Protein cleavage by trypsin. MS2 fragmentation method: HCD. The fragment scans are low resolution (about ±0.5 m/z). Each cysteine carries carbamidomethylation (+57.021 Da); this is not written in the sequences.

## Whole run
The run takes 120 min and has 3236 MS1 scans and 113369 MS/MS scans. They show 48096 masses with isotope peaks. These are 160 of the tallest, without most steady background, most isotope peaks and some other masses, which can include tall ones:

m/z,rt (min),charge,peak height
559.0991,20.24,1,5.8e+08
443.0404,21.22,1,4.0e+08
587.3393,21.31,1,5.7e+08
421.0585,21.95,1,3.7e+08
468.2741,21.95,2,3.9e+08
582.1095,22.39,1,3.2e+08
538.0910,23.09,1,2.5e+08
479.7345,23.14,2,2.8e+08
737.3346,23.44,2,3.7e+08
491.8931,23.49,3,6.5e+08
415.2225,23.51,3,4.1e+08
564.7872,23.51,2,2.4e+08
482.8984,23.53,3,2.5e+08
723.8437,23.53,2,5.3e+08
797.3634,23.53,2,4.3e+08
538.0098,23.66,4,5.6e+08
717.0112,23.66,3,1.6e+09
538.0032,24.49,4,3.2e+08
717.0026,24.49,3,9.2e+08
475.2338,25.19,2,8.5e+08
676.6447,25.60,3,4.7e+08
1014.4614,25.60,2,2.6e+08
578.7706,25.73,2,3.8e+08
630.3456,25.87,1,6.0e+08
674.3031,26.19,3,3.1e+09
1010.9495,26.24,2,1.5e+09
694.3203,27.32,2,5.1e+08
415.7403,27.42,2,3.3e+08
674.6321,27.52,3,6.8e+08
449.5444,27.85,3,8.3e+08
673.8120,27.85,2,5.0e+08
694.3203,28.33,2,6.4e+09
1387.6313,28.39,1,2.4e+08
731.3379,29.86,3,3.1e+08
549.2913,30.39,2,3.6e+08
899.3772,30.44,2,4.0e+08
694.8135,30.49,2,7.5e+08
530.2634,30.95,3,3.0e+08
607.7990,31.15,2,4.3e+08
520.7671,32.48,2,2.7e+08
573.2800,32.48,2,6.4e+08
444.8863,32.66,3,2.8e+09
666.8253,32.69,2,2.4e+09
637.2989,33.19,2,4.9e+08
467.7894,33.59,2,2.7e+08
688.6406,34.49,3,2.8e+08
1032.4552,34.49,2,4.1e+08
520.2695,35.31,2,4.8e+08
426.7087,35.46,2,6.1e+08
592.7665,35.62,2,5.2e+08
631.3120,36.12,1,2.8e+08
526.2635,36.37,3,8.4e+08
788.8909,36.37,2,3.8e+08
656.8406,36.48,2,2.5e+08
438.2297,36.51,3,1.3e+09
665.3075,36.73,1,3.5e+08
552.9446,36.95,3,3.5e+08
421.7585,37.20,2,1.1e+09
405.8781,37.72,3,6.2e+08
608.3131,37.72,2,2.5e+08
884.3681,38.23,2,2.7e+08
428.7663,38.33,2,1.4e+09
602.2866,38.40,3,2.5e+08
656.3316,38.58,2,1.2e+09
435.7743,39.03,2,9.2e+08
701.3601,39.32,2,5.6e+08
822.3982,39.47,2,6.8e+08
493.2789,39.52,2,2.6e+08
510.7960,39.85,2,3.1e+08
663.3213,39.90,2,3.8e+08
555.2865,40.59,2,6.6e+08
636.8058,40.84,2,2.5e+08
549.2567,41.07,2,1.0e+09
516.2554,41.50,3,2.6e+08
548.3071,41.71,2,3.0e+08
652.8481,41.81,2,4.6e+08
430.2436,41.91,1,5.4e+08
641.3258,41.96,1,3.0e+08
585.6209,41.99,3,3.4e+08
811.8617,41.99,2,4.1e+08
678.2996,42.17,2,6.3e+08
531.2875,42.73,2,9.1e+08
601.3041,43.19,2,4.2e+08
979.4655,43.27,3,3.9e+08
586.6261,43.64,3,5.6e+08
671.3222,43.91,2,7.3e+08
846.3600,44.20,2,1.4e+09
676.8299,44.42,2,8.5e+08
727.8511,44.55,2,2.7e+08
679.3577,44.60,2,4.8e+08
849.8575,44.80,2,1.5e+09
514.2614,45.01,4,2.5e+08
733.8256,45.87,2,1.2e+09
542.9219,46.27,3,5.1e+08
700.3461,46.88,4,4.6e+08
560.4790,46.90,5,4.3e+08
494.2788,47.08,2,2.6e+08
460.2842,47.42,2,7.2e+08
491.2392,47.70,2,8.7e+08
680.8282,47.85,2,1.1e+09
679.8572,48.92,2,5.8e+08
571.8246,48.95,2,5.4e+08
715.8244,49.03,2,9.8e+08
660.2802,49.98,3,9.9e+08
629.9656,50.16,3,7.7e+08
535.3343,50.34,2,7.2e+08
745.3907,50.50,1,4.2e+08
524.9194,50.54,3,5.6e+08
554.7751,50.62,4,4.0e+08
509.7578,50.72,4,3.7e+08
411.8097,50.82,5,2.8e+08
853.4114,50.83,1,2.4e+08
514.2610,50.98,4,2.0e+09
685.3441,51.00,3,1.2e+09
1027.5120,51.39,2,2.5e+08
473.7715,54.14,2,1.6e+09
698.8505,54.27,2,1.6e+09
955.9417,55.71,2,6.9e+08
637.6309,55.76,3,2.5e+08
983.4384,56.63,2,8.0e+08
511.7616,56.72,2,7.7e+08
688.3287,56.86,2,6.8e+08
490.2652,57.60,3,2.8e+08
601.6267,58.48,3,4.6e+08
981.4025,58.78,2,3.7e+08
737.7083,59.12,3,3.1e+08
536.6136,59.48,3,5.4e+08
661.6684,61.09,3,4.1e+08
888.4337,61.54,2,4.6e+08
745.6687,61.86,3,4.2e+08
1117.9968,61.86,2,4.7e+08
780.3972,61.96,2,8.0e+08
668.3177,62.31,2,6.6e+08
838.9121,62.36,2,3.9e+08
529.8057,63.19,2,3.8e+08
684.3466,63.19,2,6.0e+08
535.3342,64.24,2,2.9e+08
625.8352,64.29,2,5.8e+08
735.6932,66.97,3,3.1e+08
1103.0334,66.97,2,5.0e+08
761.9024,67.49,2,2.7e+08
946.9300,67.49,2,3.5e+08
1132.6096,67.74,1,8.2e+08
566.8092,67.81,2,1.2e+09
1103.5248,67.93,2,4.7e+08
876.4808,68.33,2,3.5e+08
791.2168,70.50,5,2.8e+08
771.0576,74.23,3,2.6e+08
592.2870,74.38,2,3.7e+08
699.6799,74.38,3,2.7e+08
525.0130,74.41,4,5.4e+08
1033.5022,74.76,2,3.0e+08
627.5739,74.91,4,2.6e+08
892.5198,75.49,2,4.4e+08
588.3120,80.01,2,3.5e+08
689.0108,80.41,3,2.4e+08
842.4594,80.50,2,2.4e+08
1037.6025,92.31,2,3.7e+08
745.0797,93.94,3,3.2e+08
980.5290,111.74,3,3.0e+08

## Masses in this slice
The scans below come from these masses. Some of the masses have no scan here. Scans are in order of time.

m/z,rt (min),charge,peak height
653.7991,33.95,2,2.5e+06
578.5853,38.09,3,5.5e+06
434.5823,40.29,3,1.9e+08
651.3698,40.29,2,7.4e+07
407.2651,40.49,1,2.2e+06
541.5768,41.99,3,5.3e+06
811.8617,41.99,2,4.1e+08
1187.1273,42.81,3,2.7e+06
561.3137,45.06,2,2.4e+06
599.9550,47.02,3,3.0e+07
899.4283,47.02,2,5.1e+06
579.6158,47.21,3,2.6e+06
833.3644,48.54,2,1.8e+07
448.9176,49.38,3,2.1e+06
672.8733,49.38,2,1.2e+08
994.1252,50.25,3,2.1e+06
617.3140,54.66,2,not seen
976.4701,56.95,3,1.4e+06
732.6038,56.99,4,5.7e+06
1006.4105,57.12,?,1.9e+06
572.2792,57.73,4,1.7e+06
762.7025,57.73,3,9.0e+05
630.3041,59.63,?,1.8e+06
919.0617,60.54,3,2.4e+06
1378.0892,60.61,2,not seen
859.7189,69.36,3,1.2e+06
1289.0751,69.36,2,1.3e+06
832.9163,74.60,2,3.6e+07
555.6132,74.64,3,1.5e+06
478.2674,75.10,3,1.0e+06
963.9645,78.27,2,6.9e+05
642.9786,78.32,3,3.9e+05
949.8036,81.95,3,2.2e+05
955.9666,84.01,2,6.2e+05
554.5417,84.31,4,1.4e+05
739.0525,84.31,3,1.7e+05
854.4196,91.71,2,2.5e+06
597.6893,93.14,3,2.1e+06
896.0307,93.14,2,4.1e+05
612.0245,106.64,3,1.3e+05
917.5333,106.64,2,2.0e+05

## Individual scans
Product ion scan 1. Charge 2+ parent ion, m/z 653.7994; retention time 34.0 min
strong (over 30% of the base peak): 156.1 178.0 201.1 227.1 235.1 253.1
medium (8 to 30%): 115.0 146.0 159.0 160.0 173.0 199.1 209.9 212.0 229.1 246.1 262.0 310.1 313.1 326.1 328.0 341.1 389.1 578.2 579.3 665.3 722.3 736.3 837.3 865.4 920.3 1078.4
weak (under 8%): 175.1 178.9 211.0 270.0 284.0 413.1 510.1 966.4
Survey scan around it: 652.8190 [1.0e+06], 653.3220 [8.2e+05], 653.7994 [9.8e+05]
Labelled peaks: 156.1 -> y1, 253.1 -> y2, 578.2 -> y5, 665.3 -> y6, 736.3 -> y7, 865.4 -> y8, 966.4 -> y9, 115.0 -> b2, 212.0 -> b3, 341.1 -> b4, 235.1 -> y2-H2O, 313.1 -> a4, 579.3 -> y5 isotope
Candidate: GGPETEASPLDPH
Confidence in the match: 0.99

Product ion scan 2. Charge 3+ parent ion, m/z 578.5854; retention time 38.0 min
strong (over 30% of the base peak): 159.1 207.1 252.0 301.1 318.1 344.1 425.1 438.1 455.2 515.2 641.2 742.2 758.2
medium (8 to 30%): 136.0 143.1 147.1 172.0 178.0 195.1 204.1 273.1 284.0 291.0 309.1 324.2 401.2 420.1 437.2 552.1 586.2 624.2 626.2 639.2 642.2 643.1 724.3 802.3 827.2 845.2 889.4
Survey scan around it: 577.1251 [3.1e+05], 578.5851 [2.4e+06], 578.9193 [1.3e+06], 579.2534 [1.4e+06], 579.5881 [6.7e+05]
Labelled peaks: 147.1 -> y1, 204.1 -> y2, 318.1 -> y3, 455.2 -> y4, 641.2 -> y5, 742.2 -> y6, 889.4 -> y7, 207.1 -> b1, 344.1 -> b2, 401.2 -> b3, 515.2 -> b4, 586.2 -> b5, 758.2 -> b7, 845.2 -> b8, 301.1 -> y3-NH3, 437.2 -> y4-H2O, 438.1 -> y4-NH3, 624.2 -> y5-NH3, 724.3 -> y6-H2O, 626.2 -> b6-NH3, 827.2 -> b8-H2O, 136.0 -> immonium Y, 159.1 -> immonium W, 642.2 -> y5 isotope
Candidate: (carb)-YHGNAGDSFTWHNGK
Confidence in the match: 0.85

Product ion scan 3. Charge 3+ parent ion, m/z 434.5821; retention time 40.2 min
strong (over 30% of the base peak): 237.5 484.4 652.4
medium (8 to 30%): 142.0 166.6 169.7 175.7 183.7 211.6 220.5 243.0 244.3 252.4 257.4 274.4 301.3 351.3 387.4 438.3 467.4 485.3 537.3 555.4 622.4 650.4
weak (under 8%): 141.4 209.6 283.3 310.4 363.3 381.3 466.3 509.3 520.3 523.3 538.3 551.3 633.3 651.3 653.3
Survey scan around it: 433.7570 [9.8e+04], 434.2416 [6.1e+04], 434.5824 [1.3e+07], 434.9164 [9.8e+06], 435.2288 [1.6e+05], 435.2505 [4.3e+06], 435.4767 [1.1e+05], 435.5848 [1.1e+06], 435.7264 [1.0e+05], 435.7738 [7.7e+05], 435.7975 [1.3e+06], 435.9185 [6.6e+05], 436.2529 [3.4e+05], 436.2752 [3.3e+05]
Labelled peaks: 274.4 -> y2, 387.4 -> y3, 484.4 -> y4, 243.0 -> y4++, 555.4 -> y5, 652.4 -> y6, 351.3 -> b3, 537.3 -> b5, 650.4 -> b6, 466.3 -> y4-H2O, 520.3 -> b5-NH3, 633.3 -> b6-NH3, 509.3 -> a5, 467.4 -> y4-NH3 or y9-H2O++, 485.3 -> y4 isotope, 538.3 -> b5 isotope, 651.3 -> b6 isotope, 653.3 -> y6 isotope
Candidate: VHNEGLPAPIVR
Confidence in the match: 0.99

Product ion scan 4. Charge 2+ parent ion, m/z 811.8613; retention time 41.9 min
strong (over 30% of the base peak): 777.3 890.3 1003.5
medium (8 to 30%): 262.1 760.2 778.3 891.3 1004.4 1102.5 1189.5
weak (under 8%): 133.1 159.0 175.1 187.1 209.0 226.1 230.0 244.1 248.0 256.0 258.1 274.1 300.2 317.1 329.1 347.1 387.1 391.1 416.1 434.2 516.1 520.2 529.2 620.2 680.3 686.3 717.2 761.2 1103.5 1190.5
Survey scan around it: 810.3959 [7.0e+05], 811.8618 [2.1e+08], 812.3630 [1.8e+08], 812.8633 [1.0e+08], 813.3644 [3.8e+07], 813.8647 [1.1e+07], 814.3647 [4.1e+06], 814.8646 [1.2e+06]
Labelled peaks: 175.1 -> y1, 262.1 -> y2, 391.1 -> y3, 520.2 -> y4, 680.3 -> y5, 777.3 -> y6, 890.3 -> y7, 1003.5 -> y8, 1102.5 -> y9, 1189.5 -> y10, 187.1 -> b2, 274.1 -> b3, 434.2 -> b4, 620.2 -> b6, 1103.5 -> b10, 244.1 -> y2-H2O, 760.2 -> y6-NH3, 256.0 -> b3-H2O, 416.1 -> b4-H2O, 159.0 -> a2, 761.2 -> y6-NH3 isotope, 778.3 -> y6 isotope, 891.3 -> y7 isotope, 1004.4 -> y8 isotope, 1190.5 -> y10 isotope
Candidate: GESCSVLLPCEESR
Confidence in the match: 0.99

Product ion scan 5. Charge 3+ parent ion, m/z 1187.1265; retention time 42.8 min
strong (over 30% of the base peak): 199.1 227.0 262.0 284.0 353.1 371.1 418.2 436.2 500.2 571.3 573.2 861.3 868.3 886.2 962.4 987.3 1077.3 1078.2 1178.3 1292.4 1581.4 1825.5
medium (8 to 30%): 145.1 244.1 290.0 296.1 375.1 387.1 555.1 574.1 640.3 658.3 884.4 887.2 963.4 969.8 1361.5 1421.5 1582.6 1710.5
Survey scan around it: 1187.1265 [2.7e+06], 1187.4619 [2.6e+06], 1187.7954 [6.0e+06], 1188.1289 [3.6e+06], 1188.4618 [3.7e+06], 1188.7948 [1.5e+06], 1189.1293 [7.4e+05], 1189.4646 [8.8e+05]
Labelled peaks: 436.2 -> y3, 573.2 -> y4, 861.3 -> y6, 962.4 -> y7, 1077.3 -> y8, 1178.3 -> y9, 1292.4 -> y10, 1421.5 -> y11, 1581.4 -> y12, 1710.5 -> y13, 969.8 -> y15++, 262.0 -> b2, 868.3 -> b16++, 244.1 -> b2-H2O, 574.1 -> y4 isotope, 963.4 -> y7 isotope, 1078.2 -> y8 isotope, 1582.6 -> y12 isotope
Candidate: TCPEGSEASLDTCVDINECENTDTCQHECK
Confidence in the match: 0.90

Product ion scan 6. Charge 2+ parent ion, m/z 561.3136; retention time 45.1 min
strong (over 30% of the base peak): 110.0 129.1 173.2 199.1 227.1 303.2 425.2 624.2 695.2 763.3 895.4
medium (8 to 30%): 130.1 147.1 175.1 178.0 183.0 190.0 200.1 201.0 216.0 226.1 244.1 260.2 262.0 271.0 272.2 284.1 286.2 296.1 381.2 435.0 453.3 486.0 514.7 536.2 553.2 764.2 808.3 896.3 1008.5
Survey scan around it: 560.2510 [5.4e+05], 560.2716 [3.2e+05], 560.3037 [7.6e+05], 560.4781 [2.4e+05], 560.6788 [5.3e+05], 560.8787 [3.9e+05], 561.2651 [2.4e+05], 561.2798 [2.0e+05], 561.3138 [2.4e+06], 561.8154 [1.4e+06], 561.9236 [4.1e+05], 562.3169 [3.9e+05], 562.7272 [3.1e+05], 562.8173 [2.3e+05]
Labelled peaks: 147.1 -> y1, 262.0 -> y2, 425.2 -> y3, 553.2 -> y4, 624.2 -> y5, 695.2 -> y6, 808.3 -> y7, 895.4 -> y8, 1008.5 -> y9, 227.1 -> b2, 129.1 -> y1-H2O, 244.1 -> y2-H2O, 536.2 -> y4-NH3, 296.1 -> b3-H2O, 199.1 -> a2, 286.2 -> a3, 896.3 -> y8 isotope
Candidate: ILSLAAQYDK
Confidence in the match: 0.99

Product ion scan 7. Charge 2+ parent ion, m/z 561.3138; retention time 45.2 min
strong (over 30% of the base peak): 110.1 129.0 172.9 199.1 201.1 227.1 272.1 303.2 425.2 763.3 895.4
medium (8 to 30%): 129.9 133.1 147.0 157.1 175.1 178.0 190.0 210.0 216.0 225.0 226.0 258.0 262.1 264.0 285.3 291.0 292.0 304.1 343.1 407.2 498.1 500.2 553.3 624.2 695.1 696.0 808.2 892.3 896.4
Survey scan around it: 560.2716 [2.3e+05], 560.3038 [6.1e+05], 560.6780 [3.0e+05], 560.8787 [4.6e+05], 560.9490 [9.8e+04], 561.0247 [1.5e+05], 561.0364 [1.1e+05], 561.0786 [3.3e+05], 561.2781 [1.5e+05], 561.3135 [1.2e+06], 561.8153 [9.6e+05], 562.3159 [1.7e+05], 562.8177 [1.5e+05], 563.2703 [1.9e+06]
Same precursor as scan 6 and at about the same time. The peaks in common include scan 6's b2, y1, y2, y3, y4, y5, y7 and y8.
Labelled peaks: 147.0 -> y1, 262.1 -> y2, 425.2 -> y3, 553.3 -> y4, 624.2 -> y5, 808.2 -> y7, 895.4 -> y8, 227.1 -> b2, 129.0 -> y1-H2O, 407.2 -> y3-H2O, 199.1 -> a2, 896.4 -> y8 isotope
Candidate: ILSLAAQYDK
Confidence in the match: 0.99

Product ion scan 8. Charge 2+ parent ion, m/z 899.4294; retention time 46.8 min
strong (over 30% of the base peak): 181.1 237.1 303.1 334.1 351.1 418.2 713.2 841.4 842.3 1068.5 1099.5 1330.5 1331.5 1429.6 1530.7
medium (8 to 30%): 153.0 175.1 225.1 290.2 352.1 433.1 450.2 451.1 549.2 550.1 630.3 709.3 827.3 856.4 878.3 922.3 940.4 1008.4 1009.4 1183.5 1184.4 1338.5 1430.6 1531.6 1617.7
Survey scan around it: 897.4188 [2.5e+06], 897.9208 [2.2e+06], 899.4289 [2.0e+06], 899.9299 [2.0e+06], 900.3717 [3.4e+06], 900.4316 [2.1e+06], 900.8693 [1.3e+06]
Labelled peaks: 303.1 -> y2, 418.2 -> y3, 630.3 -> y5, 841.4 -> y7, 1068.5 -> y9, 1183.5 -> y10, 1330.5 -> y11, 1429.6 -> y12, 1530.7 -> y13, 1617.7 -> y14, 181.1 -> b1, 351.1 -> b3-H2O, 450.2 -> b4-H2O, 451.1 -> b4-NH3, 827.3 -> b7-NH3, 940.4 -> b8-NH3, 153.0 -> a1, 842.3 -> y7 isotope, 1184.4 -> y10 isotope, 1331.5 -> y11 isotope, 1430.6 -> y12 isotope, 1531.6 -> y13 isotope
Candidate: (carb)-HSTVFDNLPNPDDRK
Confidence in the match: 0.90

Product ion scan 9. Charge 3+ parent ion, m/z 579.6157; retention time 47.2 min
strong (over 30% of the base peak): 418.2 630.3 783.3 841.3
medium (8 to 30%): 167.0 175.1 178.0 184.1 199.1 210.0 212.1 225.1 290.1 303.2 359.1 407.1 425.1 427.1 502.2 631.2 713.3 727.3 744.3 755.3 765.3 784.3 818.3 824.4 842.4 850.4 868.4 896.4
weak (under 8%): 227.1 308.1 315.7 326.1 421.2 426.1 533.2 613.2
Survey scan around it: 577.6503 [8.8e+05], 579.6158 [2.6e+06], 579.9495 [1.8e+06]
Compared with scan 8, the neutral mass is about 61.02 Da lighter. The peaks in common include scan 8's y2, y3, y5 and y7.
Labelled peaks: 303.2 -> y2, 418.2 -> y3, 533.2 -> y4, 630.3 -> y5, 315.7 -> y5++, 744.3 -> y6, 841.3 -> y7, 421.2 -> y7++, 225.1 -> b2, 326.1 -> b3, 425.1 -> b4, 783.3 -> b7, 896.4 -> b8, 613.2 -> y5-NH3, 727.3 -> y6-NH3, 824.4 -> y7-NH3, 308.1 -> b3-H2O, 407.1 -> b4-H2O, 765.3 -> b7-H2O, 426.1 -> b4 isotope, 631.2 -> y5 isotope, 784.3 -> b7 isotope, 842.4 -> y7 isotope
Candidate: HSTVFD(-h2o)NLPNPDDRK
Confidence in the match: 0.80

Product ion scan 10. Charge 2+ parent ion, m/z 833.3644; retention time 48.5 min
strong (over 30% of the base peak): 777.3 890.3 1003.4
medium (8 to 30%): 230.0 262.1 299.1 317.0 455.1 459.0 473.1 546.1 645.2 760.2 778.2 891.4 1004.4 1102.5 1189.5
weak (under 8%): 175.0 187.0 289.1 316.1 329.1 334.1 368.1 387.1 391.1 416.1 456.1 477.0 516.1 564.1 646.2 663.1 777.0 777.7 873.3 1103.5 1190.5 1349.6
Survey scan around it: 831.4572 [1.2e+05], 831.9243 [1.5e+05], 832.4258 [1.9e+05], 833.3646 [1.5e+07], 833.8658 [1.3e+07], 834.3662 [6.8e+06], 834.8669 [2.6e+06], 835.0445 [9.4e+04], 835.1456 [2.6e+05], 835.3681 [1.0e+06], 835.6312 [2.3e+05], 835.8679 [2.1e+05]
Against scan 4, this peptide measures about 43.01 Da heavier. Shared peaks include that scan's y1, y2, y3, y6, y7, y8, y9 and y10. Moved by the same mass: that scan's b2 to 230.0, b3 to 317.0, b4 to 477.0.
Labelled peaks: 175.0 -> y1, 262.1 -> y2, 391.1 -> y3, 777.3 -> y6, 890.3 -> y7, 1003.4 -> y8, 1102.5 -> y9, 1189.5 -> y10, 1349.6 -> y11, 230.0 -> b2, 317.0 -> b3, 477.0 -> b4, 564.1 -> b5, 760.2 -> y6-NH3, 873.3 -> y7-NH3, 299.1 -> b3-H2O, 459.0 -> b4-H2O, 546.1 -> b5-H2O, 645.2 -> b6-H2O, 289.1 -> a3, 891.4 -> y7 isotope, 1004.4 -> y8 isotope, 1103.5 -> y9 isotope, 1190.5 -> y10 isotope
Candidate: (carb)-GESCSVLLPCEESR
Confidence in the match: 0.85

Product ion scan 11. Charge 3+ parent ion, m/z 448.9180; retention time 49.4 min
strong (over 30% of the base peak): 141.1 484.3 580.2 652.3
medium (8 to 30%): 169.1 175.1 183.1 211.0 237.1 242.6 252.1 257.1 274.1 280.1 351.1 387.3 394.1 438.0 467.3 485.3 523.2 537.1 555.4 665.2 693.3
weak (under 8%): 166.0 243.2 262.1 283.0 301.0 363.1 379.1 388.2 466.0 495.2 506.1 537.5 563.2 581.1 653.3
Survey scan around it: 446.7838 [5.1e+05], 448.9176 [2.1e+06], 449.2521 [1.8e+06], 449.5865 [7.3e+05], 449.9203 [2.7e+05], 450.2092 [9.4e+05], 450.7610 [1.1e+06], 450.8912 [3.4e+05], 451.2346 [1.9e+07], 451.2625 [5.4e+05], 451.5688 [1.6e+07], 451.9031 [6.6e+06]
Against scan 3, this peptide measures about 43.01 Da heavier. Recurring here: that scan's y2, y3, y4, y4++, y5 and y6. Shifted by that mass: that scan's b3 to 394.1, b5 to 580.2, b6 to 693.3.
Labelled peaks: 175.1 -> y1, 274.1 -> y2, 387.3 -> y3, 484.3 -> y4, 242.6 -> y4++, 555.4 -> y5, 652.3 -> y6, 280.1 -> b2, 394.1 -> b3, 523.2 -> b4, 580.2 -> b5, 693.3 -> b6, 257.1 -> y2-NH3, 506.1 -> b4-NH3, 563.2 -> b5-NH3, 252.1 -> a2, 495.2 -> a4, 467.3 -> y4-NH3 or y9-H2O++, 388.2 -> y3 isotope, 485.3 -> y4 isotope, 581.1 -> b5 isotope, 653.3 -> y6 isotope
Candidate: (carb)-VHNEGLPAPIVR
Confidence in the match: 0.85

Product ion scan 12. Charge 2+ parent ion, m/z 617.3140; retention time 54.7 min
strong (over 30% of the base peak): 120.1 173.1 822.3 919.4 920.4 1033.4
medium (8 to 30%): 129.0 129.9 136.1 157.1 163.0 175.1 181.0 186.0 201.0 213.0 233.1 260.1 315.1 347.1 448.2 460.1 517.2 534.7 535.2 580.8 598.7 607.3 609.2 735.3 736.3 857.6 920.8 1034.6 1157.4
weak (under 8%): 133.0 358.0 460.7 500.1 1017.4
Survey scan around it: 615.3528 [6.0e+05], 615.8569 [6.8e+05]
Labelled peaks: 175.1 -> y1, 347.1 -> y3, 607.3 -> y5, 735.3 -> y6, 822.3 -> y7, 919.4 -> y8, 460.7 -> y8++, 1033.4 -> y9, 517.2 -> y9++, 201.0 -> b2, 315.1 -> b3, 157.1 -> y1-H2O, 609.2 -> b6-H2O, 173.1 -> a2, 120.1 -> immonium F, 920.4 -> y8 isotope, 1034.6 -> y9 isotope
Candidate: SLNPSQFLGDR
Confidence in the match: 0.99

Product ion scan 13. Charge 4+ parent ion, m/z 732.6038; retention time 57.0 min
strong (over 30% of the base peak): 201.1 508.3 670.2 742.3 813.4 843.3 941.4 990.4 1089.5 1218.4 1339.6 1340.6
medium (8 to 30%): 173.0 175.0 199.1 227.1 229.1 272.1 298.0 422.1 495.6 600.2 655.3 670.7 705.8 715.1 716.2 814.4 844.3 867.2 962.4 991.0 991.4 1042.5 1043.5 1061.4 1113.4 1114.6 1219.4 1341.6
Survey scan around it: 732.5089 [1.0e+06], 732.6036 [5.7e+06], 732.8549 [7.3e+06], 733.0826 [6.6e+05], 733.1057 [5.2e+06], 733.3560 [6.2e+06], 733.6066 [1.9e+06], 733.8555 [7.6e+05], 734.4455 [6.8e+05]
Labelled peaks: 175.0 -> y1, 508.3 -> y4, 655.3 -> y5, 742.3 -> y6, 813.4 -> y7, 941.4 -> y8, 1042.5 -> y9, 1113.4 -> y10, 1339.6 -> y12, 670.2 -> y12++, 705.8 -> y13++, 1043.5 -> y19++, 600.2 -> b5, 715.1 -> b6, 422.1 -> b7++, 990.4 -> b8, 495.6 -> b8++, 1089.5 -> b9, 1218.4 -> b10, 962.4 -> a8, 1061.4 -> a9, 843.3 -> b7 or b15++, 814.4 -> y7 isotope, 1219.4 -> b10 isotope, 1340.6 -> y12 isotope
Candidate: RQEGEDQFVEVAEAPEATQASFPVHR
Confidence in the match: 0.99

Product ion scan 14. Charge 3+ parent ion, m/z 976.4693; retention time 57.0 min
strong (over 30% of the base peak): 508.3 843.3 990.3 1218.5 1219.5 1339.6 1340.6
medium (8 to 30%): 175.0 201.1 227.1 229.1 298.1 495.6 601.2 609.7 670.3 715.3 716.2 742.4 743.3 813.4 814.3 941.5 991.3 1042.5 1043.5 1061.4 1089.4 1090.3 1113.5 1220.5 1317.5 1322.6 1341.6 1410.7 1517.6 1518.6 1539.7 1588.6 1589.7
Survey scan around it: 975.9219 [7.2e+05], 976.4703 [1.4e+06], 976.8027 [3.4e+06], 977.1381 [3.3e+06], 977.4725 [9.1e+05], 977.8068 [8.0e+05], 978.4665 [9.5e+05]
Same neutral mass as scan 13, at another charge and at about the same time. Shared peaks include scan 13's y4, y6, y7, y8, y9, y10, y12 and y12++.
Labelled peaks: 175.0 -> y1, 508.3 -> y4, 742.4 -> y6, 813.4 -> y7, 941.5 -> y8, 1042.5 -> y9, 1113.5 -> y10, 1339.6 -> y12, 670.3 -> y12++, 1410.7 -> y13, 1539.7 -> y14, 715.3 -> b6, 990.3 -> b8, 495.6 -> b8++, 1089.4 -> b9, 1218.5 -> b10, 609.7 -> b10++, 1317.5 -> b11, 1517.6 -> b13, 1588.6 -> b14, 1061.4 -> a9, 843.3 -> b7 or b15++, 1322.6 -> y12-NH3 or y24++, 716.2 -> b6 isotope, 743.3 -> y6 isotope, 991.3 -> b8 isotope, 1043.5 -> y9 isotope, 1090.3 -> b9 isotope, 1219.5 -> b10 isotope, 1340.6 -> y12 isotope, 1589.7 -> b14 isotope
Candidate: RQEGEDQFVEVAEAPEATQASFPVHR
Confidence in the match: 0.99

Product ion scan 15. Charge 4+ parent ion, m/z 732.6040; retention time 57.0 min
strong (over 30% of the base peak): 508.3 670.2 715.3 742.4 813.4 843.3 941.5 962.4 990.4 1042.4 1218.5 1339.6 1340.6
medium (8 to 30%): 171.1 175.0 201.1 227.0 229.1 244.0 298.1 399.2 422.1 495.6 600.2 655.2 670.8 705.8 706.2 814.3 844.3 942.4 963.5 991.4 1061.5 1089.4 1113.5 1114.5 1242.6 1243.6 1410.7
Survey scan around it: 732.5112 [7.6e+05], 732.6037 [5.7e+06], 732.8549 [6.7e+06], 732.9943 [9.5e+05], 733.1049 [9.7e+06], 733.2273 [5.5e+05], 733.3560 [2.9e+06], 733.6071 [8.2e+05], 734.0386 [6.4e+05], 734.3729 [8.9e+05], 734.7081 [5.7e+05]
Same precursor as scan 13 and at about the same time. Shared peaks include that scan's y6, y7, y8, y9, y10, y12, y12++ and y13++.
Labelled peaks: 175.0 -> y1, 508.3 -> y4, 655.2 -> y5, 742.4 -> y6, 813.4 -> y7, 941.5 -> y8, 1042.4 -> y9, 1113.5 -> y10, 1242.6 -> y11, 1339.6 -> y12, 670.2 -> y12++, 1410.7 -> y13, 706.2 -> y13++, 600.2 -> b5, 715.3 -> b6, 422.1 -> b7++, 990.4 -> b8, 495.6 -> b8++, 1089.4 -> b9, 1218.5 -> b10, 962.4 -> a8, 1061.5 -> a9, 843.3 -> b7 or b15++, 814.3 -> y7 isotope, 942.4 -> y8 isotope, 991.4 -> b8 isotope, 1114.5 -> y10 isotope, 1243.6 -> y11 isotope, 1340.6 -> y12 isotope
Candidate: RQEGEDQFVEVAEAPEATQASFPVHR
Confidence in the match: 0.99

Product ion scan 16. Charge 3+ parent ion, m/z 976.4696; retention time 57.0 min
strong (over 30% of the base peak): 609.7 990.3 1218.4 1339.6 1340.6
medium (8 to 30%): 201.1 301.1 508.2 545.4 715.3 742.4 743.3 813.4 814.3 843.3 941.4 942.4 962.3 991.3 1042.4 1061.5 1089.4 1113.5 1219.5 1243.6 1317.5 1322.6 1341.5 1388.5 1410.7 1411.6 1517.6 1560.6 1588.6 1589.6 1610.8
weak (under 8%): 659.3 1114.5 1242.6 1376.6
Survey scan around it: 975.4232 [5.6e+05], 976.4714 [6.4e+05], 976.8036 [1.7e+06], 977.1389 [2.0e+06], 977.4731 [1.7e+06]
The same neutral mass as scan 15, in a different charge state and at about the same time. The peaks in common include that scan's y6, y7, y8, y9, y10, y11, y12 and y13.
Labelled peaks: 508.2 -> y4, 742.4 -> y6, 813.4 -> y7, 941.4 -> y8, 1042.4 -> y9, 1113.5 -> y10, 1242.6 -> y11, 1339.6 -> y12, 1410.7 -> y13, 1610.8 -> y15, 301.1 -> b5++, 715.3 -> b6, 843.3 -> b7, 990.3 -> b8, 1089.4 -> b9, 545.4 -> b9++, 1218.4 -> b10, 609.7 -> b10++, 1317.5 -> b11, 659.3 -> b11++, 1388.5 -> b12, 1517.6 -> b13, 1588.6 -> b14, 962.3 -> a8, 1061.5 -> a9, 1322.6 -> y12-NH3 or y24++, 743.3 -> y6 isotope, 814.3 -> y7 isotope, 942.4 -> y8 isotope, 991.3 -> b8 isotope, 1114.5 -> y10 isotope, 1219.5 -> b10 isotope, 1340.6 -> y12 isotope, 1411.6 -> y13 isotope, 1589.6 -> b14 isotope
Candidate: RQEGEDQFVEVAEAPEATQASFPVHR
Confidence in the match: 0.99

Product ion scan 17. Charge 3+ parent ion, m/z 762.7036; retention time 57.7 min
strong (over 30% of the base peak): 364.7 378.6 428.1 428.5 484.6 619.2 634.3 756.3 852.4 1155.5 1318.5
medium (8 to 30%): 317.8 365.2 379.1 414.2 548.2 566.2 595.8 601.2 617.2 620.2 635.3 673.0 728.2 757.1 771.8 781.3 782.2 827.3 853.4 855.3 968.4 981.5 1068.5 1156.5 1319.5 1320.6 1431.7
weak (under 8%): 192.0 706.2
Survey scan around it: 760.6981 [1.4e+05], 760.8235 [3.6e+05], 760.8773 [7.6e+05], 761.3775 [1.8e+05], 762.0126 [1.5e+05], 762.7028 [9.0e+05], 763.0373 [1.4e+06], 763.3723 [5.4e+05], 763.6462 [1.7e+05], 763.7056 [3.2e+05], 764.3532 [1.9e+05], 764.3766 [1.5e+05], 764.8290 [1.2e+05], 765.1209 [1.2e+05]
Labelled peaks: 634.3 -> y5, 317.8 -> y5++, 781.3 -> y6, 852.4 -> y7, 981.5 -> y8, 1068.5 -> y9, 1155.5 -> y10, 1318.5 -> y11, 1431.7 -> y12, 548.2 -> b4, 619.2 -> b5, 756.3 -> b6, 378.6 -> b6++, 855.3 -> b7, 428.1 -> b7++, 968.4 -> b8, 484.6 -> b8++, 566.2 -> b9++, 617.2 -> y5-NH3, 728.2 -> a6, 827.3 -> a7 or b14++, 620.2 -> b5 isotope, 635.3 -> y5 isotope, 757.1 -> b6 isotope, 782.2 -> y6 isotope, 853.4 -> y7 isotope, 1156.5 -> y10 isotope, 1319.5 -> y11 isotope
Candidate: FREDAHVLYSSEAFPTNFR
Confidence in the match: 0.99

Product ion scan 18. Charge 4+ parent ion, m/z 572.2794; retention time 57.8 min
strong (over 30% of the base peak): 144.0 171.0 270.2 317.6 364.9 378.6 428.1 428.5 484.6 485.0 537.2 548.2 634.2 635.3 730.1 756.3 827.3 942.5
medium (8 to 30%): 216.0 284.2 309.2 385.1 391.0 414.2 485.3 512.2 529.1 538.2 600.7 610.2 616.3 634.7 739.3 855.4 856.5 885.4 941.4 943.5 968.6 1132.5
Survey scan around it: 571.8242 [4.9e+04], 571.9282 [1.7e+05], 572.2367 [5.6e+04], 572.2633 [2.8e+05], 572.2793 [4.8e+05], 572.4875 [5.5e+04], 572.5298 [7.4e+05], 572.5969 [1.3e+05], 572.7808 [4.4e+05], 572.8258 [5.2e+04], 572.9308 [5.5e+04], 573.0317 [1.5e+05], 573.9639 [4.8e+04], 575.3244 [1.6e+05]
Same neutral mass as scan 17, at another charge and at about the same time. The peaks in common include scan 17's b4, b6, b6++, b7, b7++, b8++, y5 and y5++.
Labelled peaks: 537.2 -> y4, 634.2 -> y5, 317.6 -> y5++, 548.2 -> b4, 756.3 -> b6, 378.6 -> b6++, 855.4 -> b7, 428.1 -> b7++, 484.6 -> b8++, 610.2 -> b10++, 616.3 -> y5-H2O, 600.7 -> b10-H2O++, 827.3 -> b14++ or a7, 538.2 -> y4 isotope
Candidate: FREDAHVLYSSEAFPTNFR
Confidence in the match: 0.90

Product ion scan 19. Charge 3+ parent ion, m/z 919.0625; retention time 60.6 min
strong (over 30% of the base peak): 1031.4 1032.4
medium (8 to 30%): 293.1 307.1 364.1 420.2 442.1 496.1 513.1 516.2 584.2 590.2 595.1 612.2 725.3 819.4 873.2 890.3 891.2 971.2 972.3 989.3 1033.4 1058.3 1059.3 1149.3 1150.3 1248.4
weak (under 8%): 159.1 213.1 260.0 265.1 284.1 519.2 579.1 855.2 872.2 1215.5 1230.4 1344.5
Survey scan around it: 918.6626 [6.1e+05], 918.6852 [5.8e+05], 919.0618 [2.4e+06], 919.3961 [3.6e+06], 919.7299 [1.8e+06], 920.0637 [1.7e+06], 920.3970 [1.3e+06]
Labelled peaks: 307.1 -> y2, 420.2 -> y3, 519.2 -> y4, 590.2 -> y5, 819.4 -> y7, 1031.4 -> y9, 516.2 -> y9++, 1215.5 -> y11, 1344.5 -> y12, 159.1 -> b2, 890.3 -> b8, 989.3 -> b9, 1149.3 -> b10, 1248.4 -> b11, 872.2 -> b8-H2O, 873.2 -> b8-NH3, 971.2 -> b9-H2O, 972.3 -> b9-NH3, 1230.4 -> b11-H2O, 891.2 -> b8 isotope, 1032.4 -> y9 isotope, 1150.3 -> b10 isotope
Candidate: TGEEEDNDVCVYEALPDNDAVLCK
Confidence in the match: 0.99

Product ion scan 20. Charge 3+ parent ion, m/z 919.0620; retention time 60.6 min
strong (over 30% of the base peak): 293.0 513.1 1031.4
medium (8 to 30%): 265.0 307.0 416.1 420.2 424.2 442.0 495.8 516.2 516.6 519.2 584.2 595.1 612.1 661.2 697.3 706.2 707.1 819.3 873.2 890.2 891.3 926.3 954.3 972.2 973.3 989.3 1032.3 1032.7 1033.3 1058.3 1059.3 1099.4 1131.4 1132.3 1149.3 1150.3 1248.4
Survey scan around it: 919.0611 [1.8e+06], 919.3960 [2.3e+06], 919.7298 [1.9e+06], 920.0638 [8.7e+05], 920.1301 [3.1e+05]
Same precursor as scan 19 and at about the same time. Recurring here: that scan's b10, b11, y2, y3, y4, y7, y9 and y9++.
Labelled peaks: 307.0 -> y2, 420.2 -> y3, 519.2 -> y4, 819.3 -> y7, 1031.4 -> y9, 516.2 -> y9++, 661.2 -> b6, 890.2 -> b8, 989.3 -> b9, 1149.3 -> b10, 1248.4 -> b11, 706.2 -> b12++, 873.2 -> b8-NH3, 972.2 -> b9-NH3, 1131.4 -> b10-H2O, 1132.3 -> b10-NH3, 697.3 -> b12-H2O++, 891.3 -> b8 isotope, 1032.3 -> y9 isotope, 1150.3 -> b10 isotope
Candidate: TGEEEDNDVCVYEALPDNDAVLCK
Confidence in the match: 0.90

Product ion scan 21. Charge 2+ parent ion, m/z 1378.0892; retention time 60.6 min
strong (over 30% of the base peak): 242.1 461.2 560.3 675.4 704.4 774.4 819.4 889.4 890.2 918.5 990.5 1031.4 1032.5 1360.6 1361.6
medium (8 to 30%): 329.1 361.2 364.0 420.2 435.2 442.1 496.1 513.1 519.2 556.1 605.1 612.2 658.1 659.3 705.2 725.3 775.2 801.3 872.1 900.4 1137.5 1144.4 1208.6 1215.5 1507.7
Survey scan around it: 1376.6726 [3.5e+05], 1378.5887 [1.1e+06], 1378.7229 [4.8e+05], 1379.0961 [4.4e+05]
Same neutral mass as scan 20, at another charge and at about the same time. Recurring here: that scan's y3, y4, y7 and y9.
Labelled peaks: 420.2 -> y3, 519.2 -> y4, 819.4 -> y7, 1031.4 -> y9, 1144.4 -> y10, 1215.5 -> y11, 1507.7 -> y13, 801.3 -> y7-H2O, 872.1 -> b8-H2O, 1032.5 -> y9 isotope
Candidate: TGEEEDNDVCVYEALPDNDAVLCK
Confidence in the match: 0.90

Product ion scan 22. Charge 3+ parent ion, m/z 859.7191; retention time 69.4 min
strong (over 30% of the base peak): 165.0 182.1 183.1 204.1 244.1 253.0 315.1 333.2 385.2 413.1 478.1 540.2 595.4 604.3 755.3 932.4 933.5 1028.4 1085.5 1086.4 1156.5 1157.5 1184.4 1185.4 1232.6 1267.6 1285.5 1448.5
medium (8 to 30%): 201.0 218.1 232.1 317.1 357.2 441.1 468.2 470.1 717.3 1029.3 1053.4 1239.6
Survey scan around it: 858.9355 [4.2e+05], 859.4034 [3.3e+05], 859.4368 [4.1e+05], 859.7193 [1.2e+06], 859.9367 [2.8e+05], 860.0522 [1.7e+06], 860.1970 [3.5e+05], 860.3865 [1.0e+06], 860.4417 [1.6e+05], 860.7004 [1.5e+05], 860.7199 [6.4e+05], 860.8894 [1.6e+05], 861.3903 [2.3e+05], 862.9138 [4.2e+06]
Labelled peaks: 182.1 -> y1, 253.0 -> y2, 413.1 -> y3, 1028.4 -> y8, 385.2 -> b3, 595.4 -> b5, 755.3 -> b6, 1085.5 -> b10, 1184.4 -> b11, 1285.5 -> b12, 1448.5 -> b13, 1267.6 -> b12-H2O, 201.0 -> a2, 357.2 -> a3, 1029.3 -> y8 isotope, 1086.4 -> b10 isotope, 1185.4 -> b11 isotope
Candidate: DLRPICGTDGVTYTNDCLLCAY
Confidence in the match: 0.99

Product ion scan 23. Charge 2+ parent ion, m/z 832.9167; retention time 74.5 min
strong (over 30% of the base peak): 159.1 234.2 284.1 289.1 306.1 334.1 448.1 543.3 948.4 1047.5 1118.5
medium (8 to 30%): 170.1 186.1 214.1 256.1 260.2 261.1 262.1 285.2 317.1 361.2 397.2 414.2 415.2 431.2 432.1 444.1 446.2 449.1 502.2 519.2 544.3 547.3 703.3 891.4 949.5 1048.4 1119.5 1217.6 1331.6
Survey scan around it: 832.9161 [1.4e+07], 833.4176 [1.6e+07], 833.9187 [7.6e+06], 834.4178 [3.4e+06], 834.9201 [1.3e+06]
Labelled peaks: 260.2 -> y2, 446.2 -> y3, 543.3 -> y4, 703.3 -> y5, 891.4 -> y7, 948.4 -> y8, 1047.5 -> y9, 1118.5 -> y10, 1217.6 -> y11, 1331.6 -> y12, 334.1 -> b2, 448.1 -> b3, 547.3 -> b4, 317.1 -> b2-NH3, 431.2 -> b3-NH3, 306.1 -> a2, 519.2 -> a4, 449.1 -> b3 isotope, 544.3 -> y4 isotope, 949.5 -> y8 isotope, 1048.4 -> y9 isotope, 1119.5 -> y10 isotope
Candidate: WFNVAVGSTCPWLK
Confidence in the match: 0.99

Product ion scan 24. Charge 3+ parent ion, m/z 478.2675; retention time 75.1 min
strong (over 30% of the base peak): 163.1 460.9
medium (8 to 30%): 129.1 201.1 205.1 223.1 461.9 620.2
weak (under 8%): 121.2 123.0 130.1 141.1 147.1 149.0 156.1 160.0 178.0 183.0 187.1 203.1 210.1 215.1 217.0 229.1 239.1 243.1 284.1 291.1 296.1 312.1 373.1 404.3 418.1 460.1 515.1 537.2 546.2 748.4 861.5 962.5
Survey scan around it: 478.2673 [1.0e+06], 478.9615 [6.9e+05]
Labelled peaks: 147.1 -> y1, 291.1 -> y3, 404.3 -> y4, 620.2 -> y6, 748.4 -> y7, 861.5 -> y8, 962.5 -> y9, 546.2 -> y10++, 229.1 -> b2, 129.1 -> y1-H2O, 187.1 -> y2-NH3, 201.1 -> a2
Candidate: DLIETLKSELSGK
Confidence in the match: 0.99

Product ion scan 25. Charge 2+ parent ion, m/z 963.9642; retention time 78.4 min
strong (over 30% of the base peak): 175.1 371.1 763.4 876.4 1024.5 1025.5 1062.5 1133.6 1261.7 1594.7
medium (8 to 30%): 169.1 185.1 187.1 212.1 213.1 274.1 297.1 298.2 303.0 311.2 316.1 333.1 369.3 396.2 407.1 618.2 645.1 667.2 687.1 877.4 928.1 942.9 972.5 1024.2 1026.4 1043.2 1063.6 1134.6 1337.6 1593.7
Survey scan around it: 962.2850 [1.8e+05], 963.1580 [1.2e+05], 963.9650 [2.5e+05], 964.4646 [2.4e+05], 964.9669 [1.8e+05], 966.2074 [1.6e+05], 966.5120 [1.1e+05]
Labelled peaks: 175.1 -> y1, 274.1 -> y2, 763.4 -> y6, 876.4 -> y7, 1062.5 -> y8, 1133.6 -> y9, 1261.7 -> y10, 1593.7 -> y13, 187.1 -> b2, 618.2 -> y5-NH3, 169.1 -> b2-H2O, 316.1 -> b3-H2O, 877.4 -> y7 isotope, 1063.6 -> y8 isotope, 1134.6 -> y9 isotope, 1594.7 -> y13 isotope
Candidate: VSM(ox)GDCQAWLQTFLVR
Confidence in the match: 0.99

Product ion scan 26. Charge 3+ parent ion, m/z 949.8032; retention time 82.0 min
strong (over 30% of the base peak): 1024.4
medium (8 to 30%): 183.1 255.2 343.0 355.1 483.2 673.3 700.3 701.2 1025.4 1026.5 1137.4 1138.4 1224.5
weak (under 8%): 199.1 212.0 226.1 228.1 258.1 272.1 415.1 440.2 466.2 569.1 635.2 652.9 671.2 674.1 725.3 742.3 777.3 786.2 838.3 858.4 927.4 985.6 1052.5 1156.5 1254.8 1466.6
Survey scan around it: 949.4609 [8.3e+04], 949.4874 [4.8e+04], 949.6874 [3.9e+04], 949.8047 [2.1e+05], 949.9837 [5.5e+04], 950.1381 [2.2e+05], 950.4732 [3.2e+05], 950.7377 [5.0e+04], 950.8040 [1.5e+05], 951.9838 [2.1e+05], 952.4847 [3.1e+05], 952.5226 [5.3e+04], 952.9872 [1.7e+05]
Labelled peaks: 272.1 -> y2, 483.2 -> y4, 700.3 -> y6, 927.4 -> y8, 1024.4 -> y9, 1137.4 -> y10, 569.1 -> y10++, 1224.5 -> y11, 1466.6 -> y13, 673.3 -> b7, 786.2 -> b8, 1156.5 -> b11, 255.2 -> y2-NH3, 466.2 -> y4-NH3, 258.1 -> a3, 1025.4 -> y9 isotope, 1138.4 -> y10 isotope
Candidate: IDGAVGCIPLCPQELSLPNLGCPNPR
Confidence in the match: 0.90

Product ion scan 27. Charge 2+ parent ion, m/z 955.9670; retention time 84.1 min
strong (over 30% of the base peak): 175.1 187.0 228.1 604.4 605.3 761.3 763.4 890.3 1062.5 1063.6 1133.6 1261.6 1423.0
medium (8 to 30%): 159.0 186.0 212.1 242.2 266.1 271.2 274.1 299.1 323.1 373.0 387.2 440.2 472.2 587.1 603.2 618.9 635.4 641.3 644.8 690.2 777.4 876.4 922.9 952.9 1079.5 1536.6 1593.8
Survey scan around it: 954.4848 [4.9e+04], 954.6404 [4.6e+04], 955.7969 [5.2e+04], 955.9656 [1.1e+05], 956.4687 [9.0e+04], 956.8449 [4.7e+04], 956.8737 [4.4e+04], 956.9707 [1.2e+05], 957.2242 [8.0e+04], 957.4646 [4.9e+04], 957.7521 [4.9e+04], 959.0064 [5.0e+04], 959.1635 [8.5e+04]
Against scan 25, this peptide measures about 15.99 Da lighter. Recurring here: scan 25's y1, y2, y6, y7, y8, y9, y10 and y13.
Labelled peaks: 175.1 -> y1, 274.1 -> y2, 387.2 -> y3, 635.4 -> y5, 763.4 -> y6, 876.4 -> y7, 1062.5 -> y8, 1133.6 -> y9, 1261.6 -> y10, 1536.6 -> y12, 1593.8 -> y13, 187.0 -> b2, 472.2 -> b5-H2O, 761.3 -> b7-NH3, 1063.6 -> y8 isotope
Candidate: VSMGDCQAWLQTFLVR
Confidence in the match: 0.99

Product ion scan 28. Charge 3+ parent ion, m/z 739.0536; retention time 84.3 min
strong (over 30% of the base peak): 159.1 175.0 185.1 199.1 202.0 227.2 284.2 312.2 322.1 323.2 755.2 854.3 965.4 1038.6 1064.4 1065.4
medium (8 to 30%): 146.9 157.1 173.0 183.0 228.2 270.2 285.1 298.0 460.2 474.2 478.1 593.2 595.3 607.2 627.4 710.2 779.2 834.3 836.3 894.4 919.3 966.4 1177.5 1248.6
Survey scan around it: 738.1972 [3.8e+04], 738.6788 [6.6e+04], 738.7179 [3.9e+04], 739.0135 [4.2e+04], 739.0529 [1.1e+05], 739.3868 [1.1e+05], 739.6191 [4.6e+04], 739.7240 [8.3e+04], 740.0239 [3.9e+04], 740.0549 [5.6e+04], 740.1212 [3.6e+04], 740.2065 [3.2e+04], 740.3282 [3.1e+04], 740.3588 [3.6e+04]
Labelled peaks: 175.0 -> y1, 312.2 -> y2, 854.3 -> y7, 1038.6 -> y9, 710.2 -> y20+++, 894.4 -> b9, 965.4 -> b10, 1177.5 -> b12, 1248.6 -> b13, 157.1 -> y1-H2O, 593.2 -> y5-H2O, 836.3 -> y7-H2O, 159.1 -> a2, 474.2 -> a5 or b10-H2O++, 1064.4 -> b11 or y20++, 966.4 -> b10 isotope
Candidate: SVDEAALHAAVIAINEAIDHR
Confidence in the match: 0.90

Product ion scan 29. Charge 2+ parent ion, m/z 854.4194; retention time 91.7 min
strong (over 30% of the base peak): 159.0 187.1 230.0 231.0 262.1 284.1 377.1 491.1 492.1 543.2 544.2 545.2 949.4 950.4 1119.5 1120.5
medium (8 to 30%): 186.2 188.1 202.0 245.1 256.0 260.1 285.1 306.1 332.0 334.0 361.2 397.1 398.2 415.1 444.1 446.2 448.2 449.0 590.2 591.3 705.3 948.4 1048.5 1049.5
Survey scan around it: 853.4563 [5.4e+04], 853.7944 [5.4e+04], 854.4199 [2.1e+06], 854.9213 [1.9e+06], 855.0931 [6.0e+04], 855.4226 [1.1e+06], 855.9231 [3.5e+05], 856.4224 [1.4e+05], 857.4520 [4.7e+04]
Compared with scan 23, the neutral mass is about 43.01 Da heavier. Recurring here: that scan's y2, y4 and y8. Shifted by that mass: that scan's b2 to 377.1, b3 to 491.1, b4 to 590.2.
Labelled peaks: 260.1 -> y2, 543.2 -> y4, 948.4 -> y8, 230.0 -> b1, 377.1 -> b2, 491.1 -> b3, 590.2 -> b4, 202.0 -> a1, 446.2 -> y3 or y7++, 159.0 -> immonium W
Candidate: (carb)-WFNVAVGSTCPWLK
Confidence in the match: 0.90

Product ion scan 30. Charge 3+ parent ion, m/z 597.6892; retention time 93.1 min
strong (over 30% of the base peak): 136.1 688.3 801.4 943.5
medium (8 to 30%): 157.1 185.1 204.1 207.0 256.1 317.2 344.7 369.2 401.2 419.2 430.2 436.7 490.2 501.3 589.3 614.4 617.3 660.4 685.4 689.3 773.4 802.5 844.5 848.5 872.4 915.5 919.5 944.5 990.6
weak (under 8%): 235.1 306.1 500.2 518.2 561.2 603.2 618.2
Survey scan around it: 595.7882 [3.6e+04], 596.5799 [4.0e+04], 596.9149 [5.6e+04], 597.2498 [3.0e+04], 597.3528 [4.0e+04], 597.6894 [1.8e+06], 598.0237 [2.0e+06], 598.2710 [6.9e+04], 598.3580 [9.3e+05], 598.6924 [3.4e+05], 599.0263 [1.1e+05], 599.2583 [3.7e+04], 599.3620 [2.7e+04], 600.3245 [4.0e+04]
Labelled peaks: 204.1 -> y2, 317.2 -> y3, 430.2 -> y4, 501.3 -> y5, 614.4 -> y6, 685.4 -> y7, 848.5 -> y8, 919.5 -> y9, 990.6 -> y10, 518.2 -> b4, 617.3 -> b5, 688.3 -> b6, 344.7 -> b6++, 801.4 -> b7, 401.2 -> b7++, 872.4 -> b8, 436.7 -> b8++, 943.5 -> b9, 500.2 -> b4-H2O, 490.2 -> a4, 660.4 -> a6, 773.4 -> a7, 589.3 -> b11++ or a5, 136.1 -> immonium Y, 618.2 -> b5 isotope, 689.3 -> b6 isotope, 802.5 -> b7 isotope, 944.5 -> b9 isotope
Candidate: RPYTVAIAAYALALLGK
Confidence in the match: 0.99

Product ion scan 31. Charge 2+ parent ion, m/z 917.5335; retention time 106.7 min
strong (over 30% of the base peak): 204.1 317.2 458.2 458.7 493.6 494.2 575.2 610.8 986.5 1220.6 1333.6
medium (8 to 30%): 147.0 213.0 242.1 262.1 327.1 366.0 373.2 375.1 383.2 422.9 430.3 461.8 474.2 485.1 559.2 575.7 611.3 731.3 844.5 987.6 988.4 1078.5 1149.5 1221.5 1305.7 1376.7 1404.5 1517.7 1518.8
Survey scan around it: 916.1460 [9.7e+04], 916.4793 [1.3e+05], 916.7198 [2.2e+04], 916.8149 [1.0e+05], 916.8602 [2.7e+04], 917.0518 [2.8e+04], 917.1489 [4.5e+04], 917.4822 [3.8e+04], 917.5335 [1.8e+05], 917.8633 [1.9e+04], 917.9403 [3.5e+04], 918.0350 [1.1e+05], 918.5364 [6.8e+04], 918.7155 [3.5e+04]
Labelled peaks: 147.0 -> y1, 204.1 -> y2, 317.2 -> y3, 430.3 -> y4, 731.3 -> b6, 458.2 -> b8++, 986.5 -> b9, 493.6 -> b9++, 1149.5 -> b10, 575.2 -> b10++, 1220.6 -> b11, 610.8 -> b11++, 1333.6 -> b12, 1517.7 -> b14, 1305.7 -> a12, 1376.7 -> a13, 844.5 -> b7 or b16++, 987.6 -> b9 isotope, 1221.5 -> b11 isotope
Candidate: (carb)-RPYTVAIAAYALALLGK
Confidence in the match: 0.35

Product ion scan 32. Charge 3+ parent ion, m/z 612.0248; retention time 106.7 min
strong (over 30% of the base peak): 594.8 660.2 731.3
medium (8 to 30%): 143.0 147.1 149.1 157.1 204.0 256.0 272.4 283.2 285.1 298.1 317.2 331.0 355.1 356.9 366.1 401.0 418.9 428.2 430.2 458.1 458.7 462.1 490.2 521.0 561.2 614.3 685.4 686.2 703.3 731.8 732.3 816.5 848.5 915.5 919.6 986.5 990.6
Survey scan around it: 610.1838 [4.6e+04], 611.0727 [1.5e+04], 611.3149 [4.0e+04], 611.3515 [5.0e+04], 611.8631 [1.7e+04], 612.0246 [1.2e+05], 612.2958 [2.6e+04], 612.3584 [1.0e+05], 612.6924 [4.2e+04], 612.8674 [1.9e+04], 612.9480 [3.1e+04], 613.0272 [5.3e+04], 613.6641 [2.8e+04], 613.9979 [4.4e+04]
Against scan 30, the neutral mass is about 43.01 Da heavier. Shared peaks include scan 30's y2, y3, y4, y6, y7, y8, y9 and y10. Shifted by that mass, divided by the ion's charge: that scan's b4 to 561.2, b5 to 660.2, b6 to 731.3, b6++ to 366.1, b8 to 915.5.
Labelled peaks: 147.1 -> y1, 204.0 -> y2, 317.2 -> y3, 430.2 -> y4, 614.3 -> y6, 685.4 -> y7, 848.5 -> y8, 919.6 -> y9, 990.6 -> y10, 149.1 -> b2++, 561.2 -> b4, 660.2 -> b5, 731.3 -> b6, 366.1 -> b6++, 915.5 -> b8, 458.7 -> b8++, 986.5 -> b9, 703.3 -> a6 or b13++
Candidate: (carb)-RPYTVAIAAYALALLGK
Confidence in the match: 0.85

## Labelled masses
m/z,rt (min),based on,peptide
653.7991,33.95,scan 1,GGPETEASPLDPH
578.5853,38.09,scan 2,(carb)-YHGNAGDSFTWHNGK
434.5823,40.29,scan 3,VHNEGLPAPIVR
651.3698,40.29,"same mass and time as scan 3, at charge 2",VHNEGLPAPIVR
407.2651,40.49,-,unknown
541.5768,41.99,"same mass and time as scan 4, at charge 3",GESCSVLLPCEESR
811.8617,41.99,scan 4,GESCSVLLPCEESR
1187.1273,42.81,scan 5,TCPEGSEASLDTCVDINECENTDTCQHECK
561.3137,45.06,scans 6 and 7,ILSLAAQYDK
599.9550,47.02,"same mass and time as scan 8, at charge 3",(carb)-HSTVFDNLPNPDDRK
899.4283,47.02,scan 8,(carb)-HSTVFDNLPNPDDRK
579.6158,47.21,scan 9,HSTVFD(-h2o)NLPNPDDRK (uncertain)
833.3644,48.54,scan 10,(carb)-GESCSVLLPCEESR
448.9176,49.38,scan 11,(carb)-VHNEGLPAPIVR
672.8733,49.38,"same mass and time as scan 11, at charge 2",(carb)-VHNEGLPAPIVR
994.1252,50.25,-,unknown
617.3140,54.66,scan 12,SLNPSQFLGDR
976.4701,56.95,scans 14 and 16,RQEGEDQFVEVAEAPEATQASFPVHR
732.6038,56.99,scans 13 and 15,RQEGEDQFVEVAEAPEATQASFPVHR
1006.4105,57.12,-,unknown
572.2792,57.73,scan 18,FREDAHVLYSSEAFPTNFR
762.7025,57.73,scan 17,FREDAHVLYSSEAFPTNFR
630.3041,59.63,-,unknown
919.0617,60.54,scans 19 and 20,TGEEEDNDVCVYEALPDNDAVLCK
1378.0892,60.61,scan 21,TGEEEDNDVCVYEALPDNDAVLCK
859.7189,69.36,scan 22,DLRPICGTDGVTYTNDCLLCAY
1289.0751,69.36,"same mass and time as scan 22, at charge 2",DLRPICGTDGVTYTNDCLLCAY
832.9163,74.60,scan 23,WFNVAVGSTCPWLK
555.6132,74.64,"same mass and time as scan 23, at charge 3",WFNVAVGSTCPWLK
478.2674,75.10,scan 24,DLIETLKSELSGK
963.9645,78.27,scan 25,VSM(ox)GDCQAWLQTFLVR
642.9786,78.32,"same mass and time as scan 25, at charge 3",VSM(ox)GDCQAWLQTFLVR
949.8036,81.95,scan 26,IDGAVGCIPLCPQELSLPNLGCPNPR
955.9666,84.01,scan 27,VSMGDCQAWLQTFLVR
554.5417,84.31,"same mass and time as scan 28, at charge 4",SVDEAALHAAVIAINEAIDHR
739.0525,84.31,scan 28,SVDEAALHAAVIAINEAIDHR
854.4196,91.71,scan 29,(carb)-WFNVAVGSTCPWLK
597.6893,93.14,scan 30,RPYTVAIAAYALALLGK
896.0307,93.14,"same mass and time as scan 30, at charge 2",RPYTVAIAAYALALLGK
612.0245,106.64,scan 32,(carb)-RPYTVAIAAYALALLGK
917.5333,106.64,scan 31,(carb)-RPYTVAIAAYALALLGK (only a guess)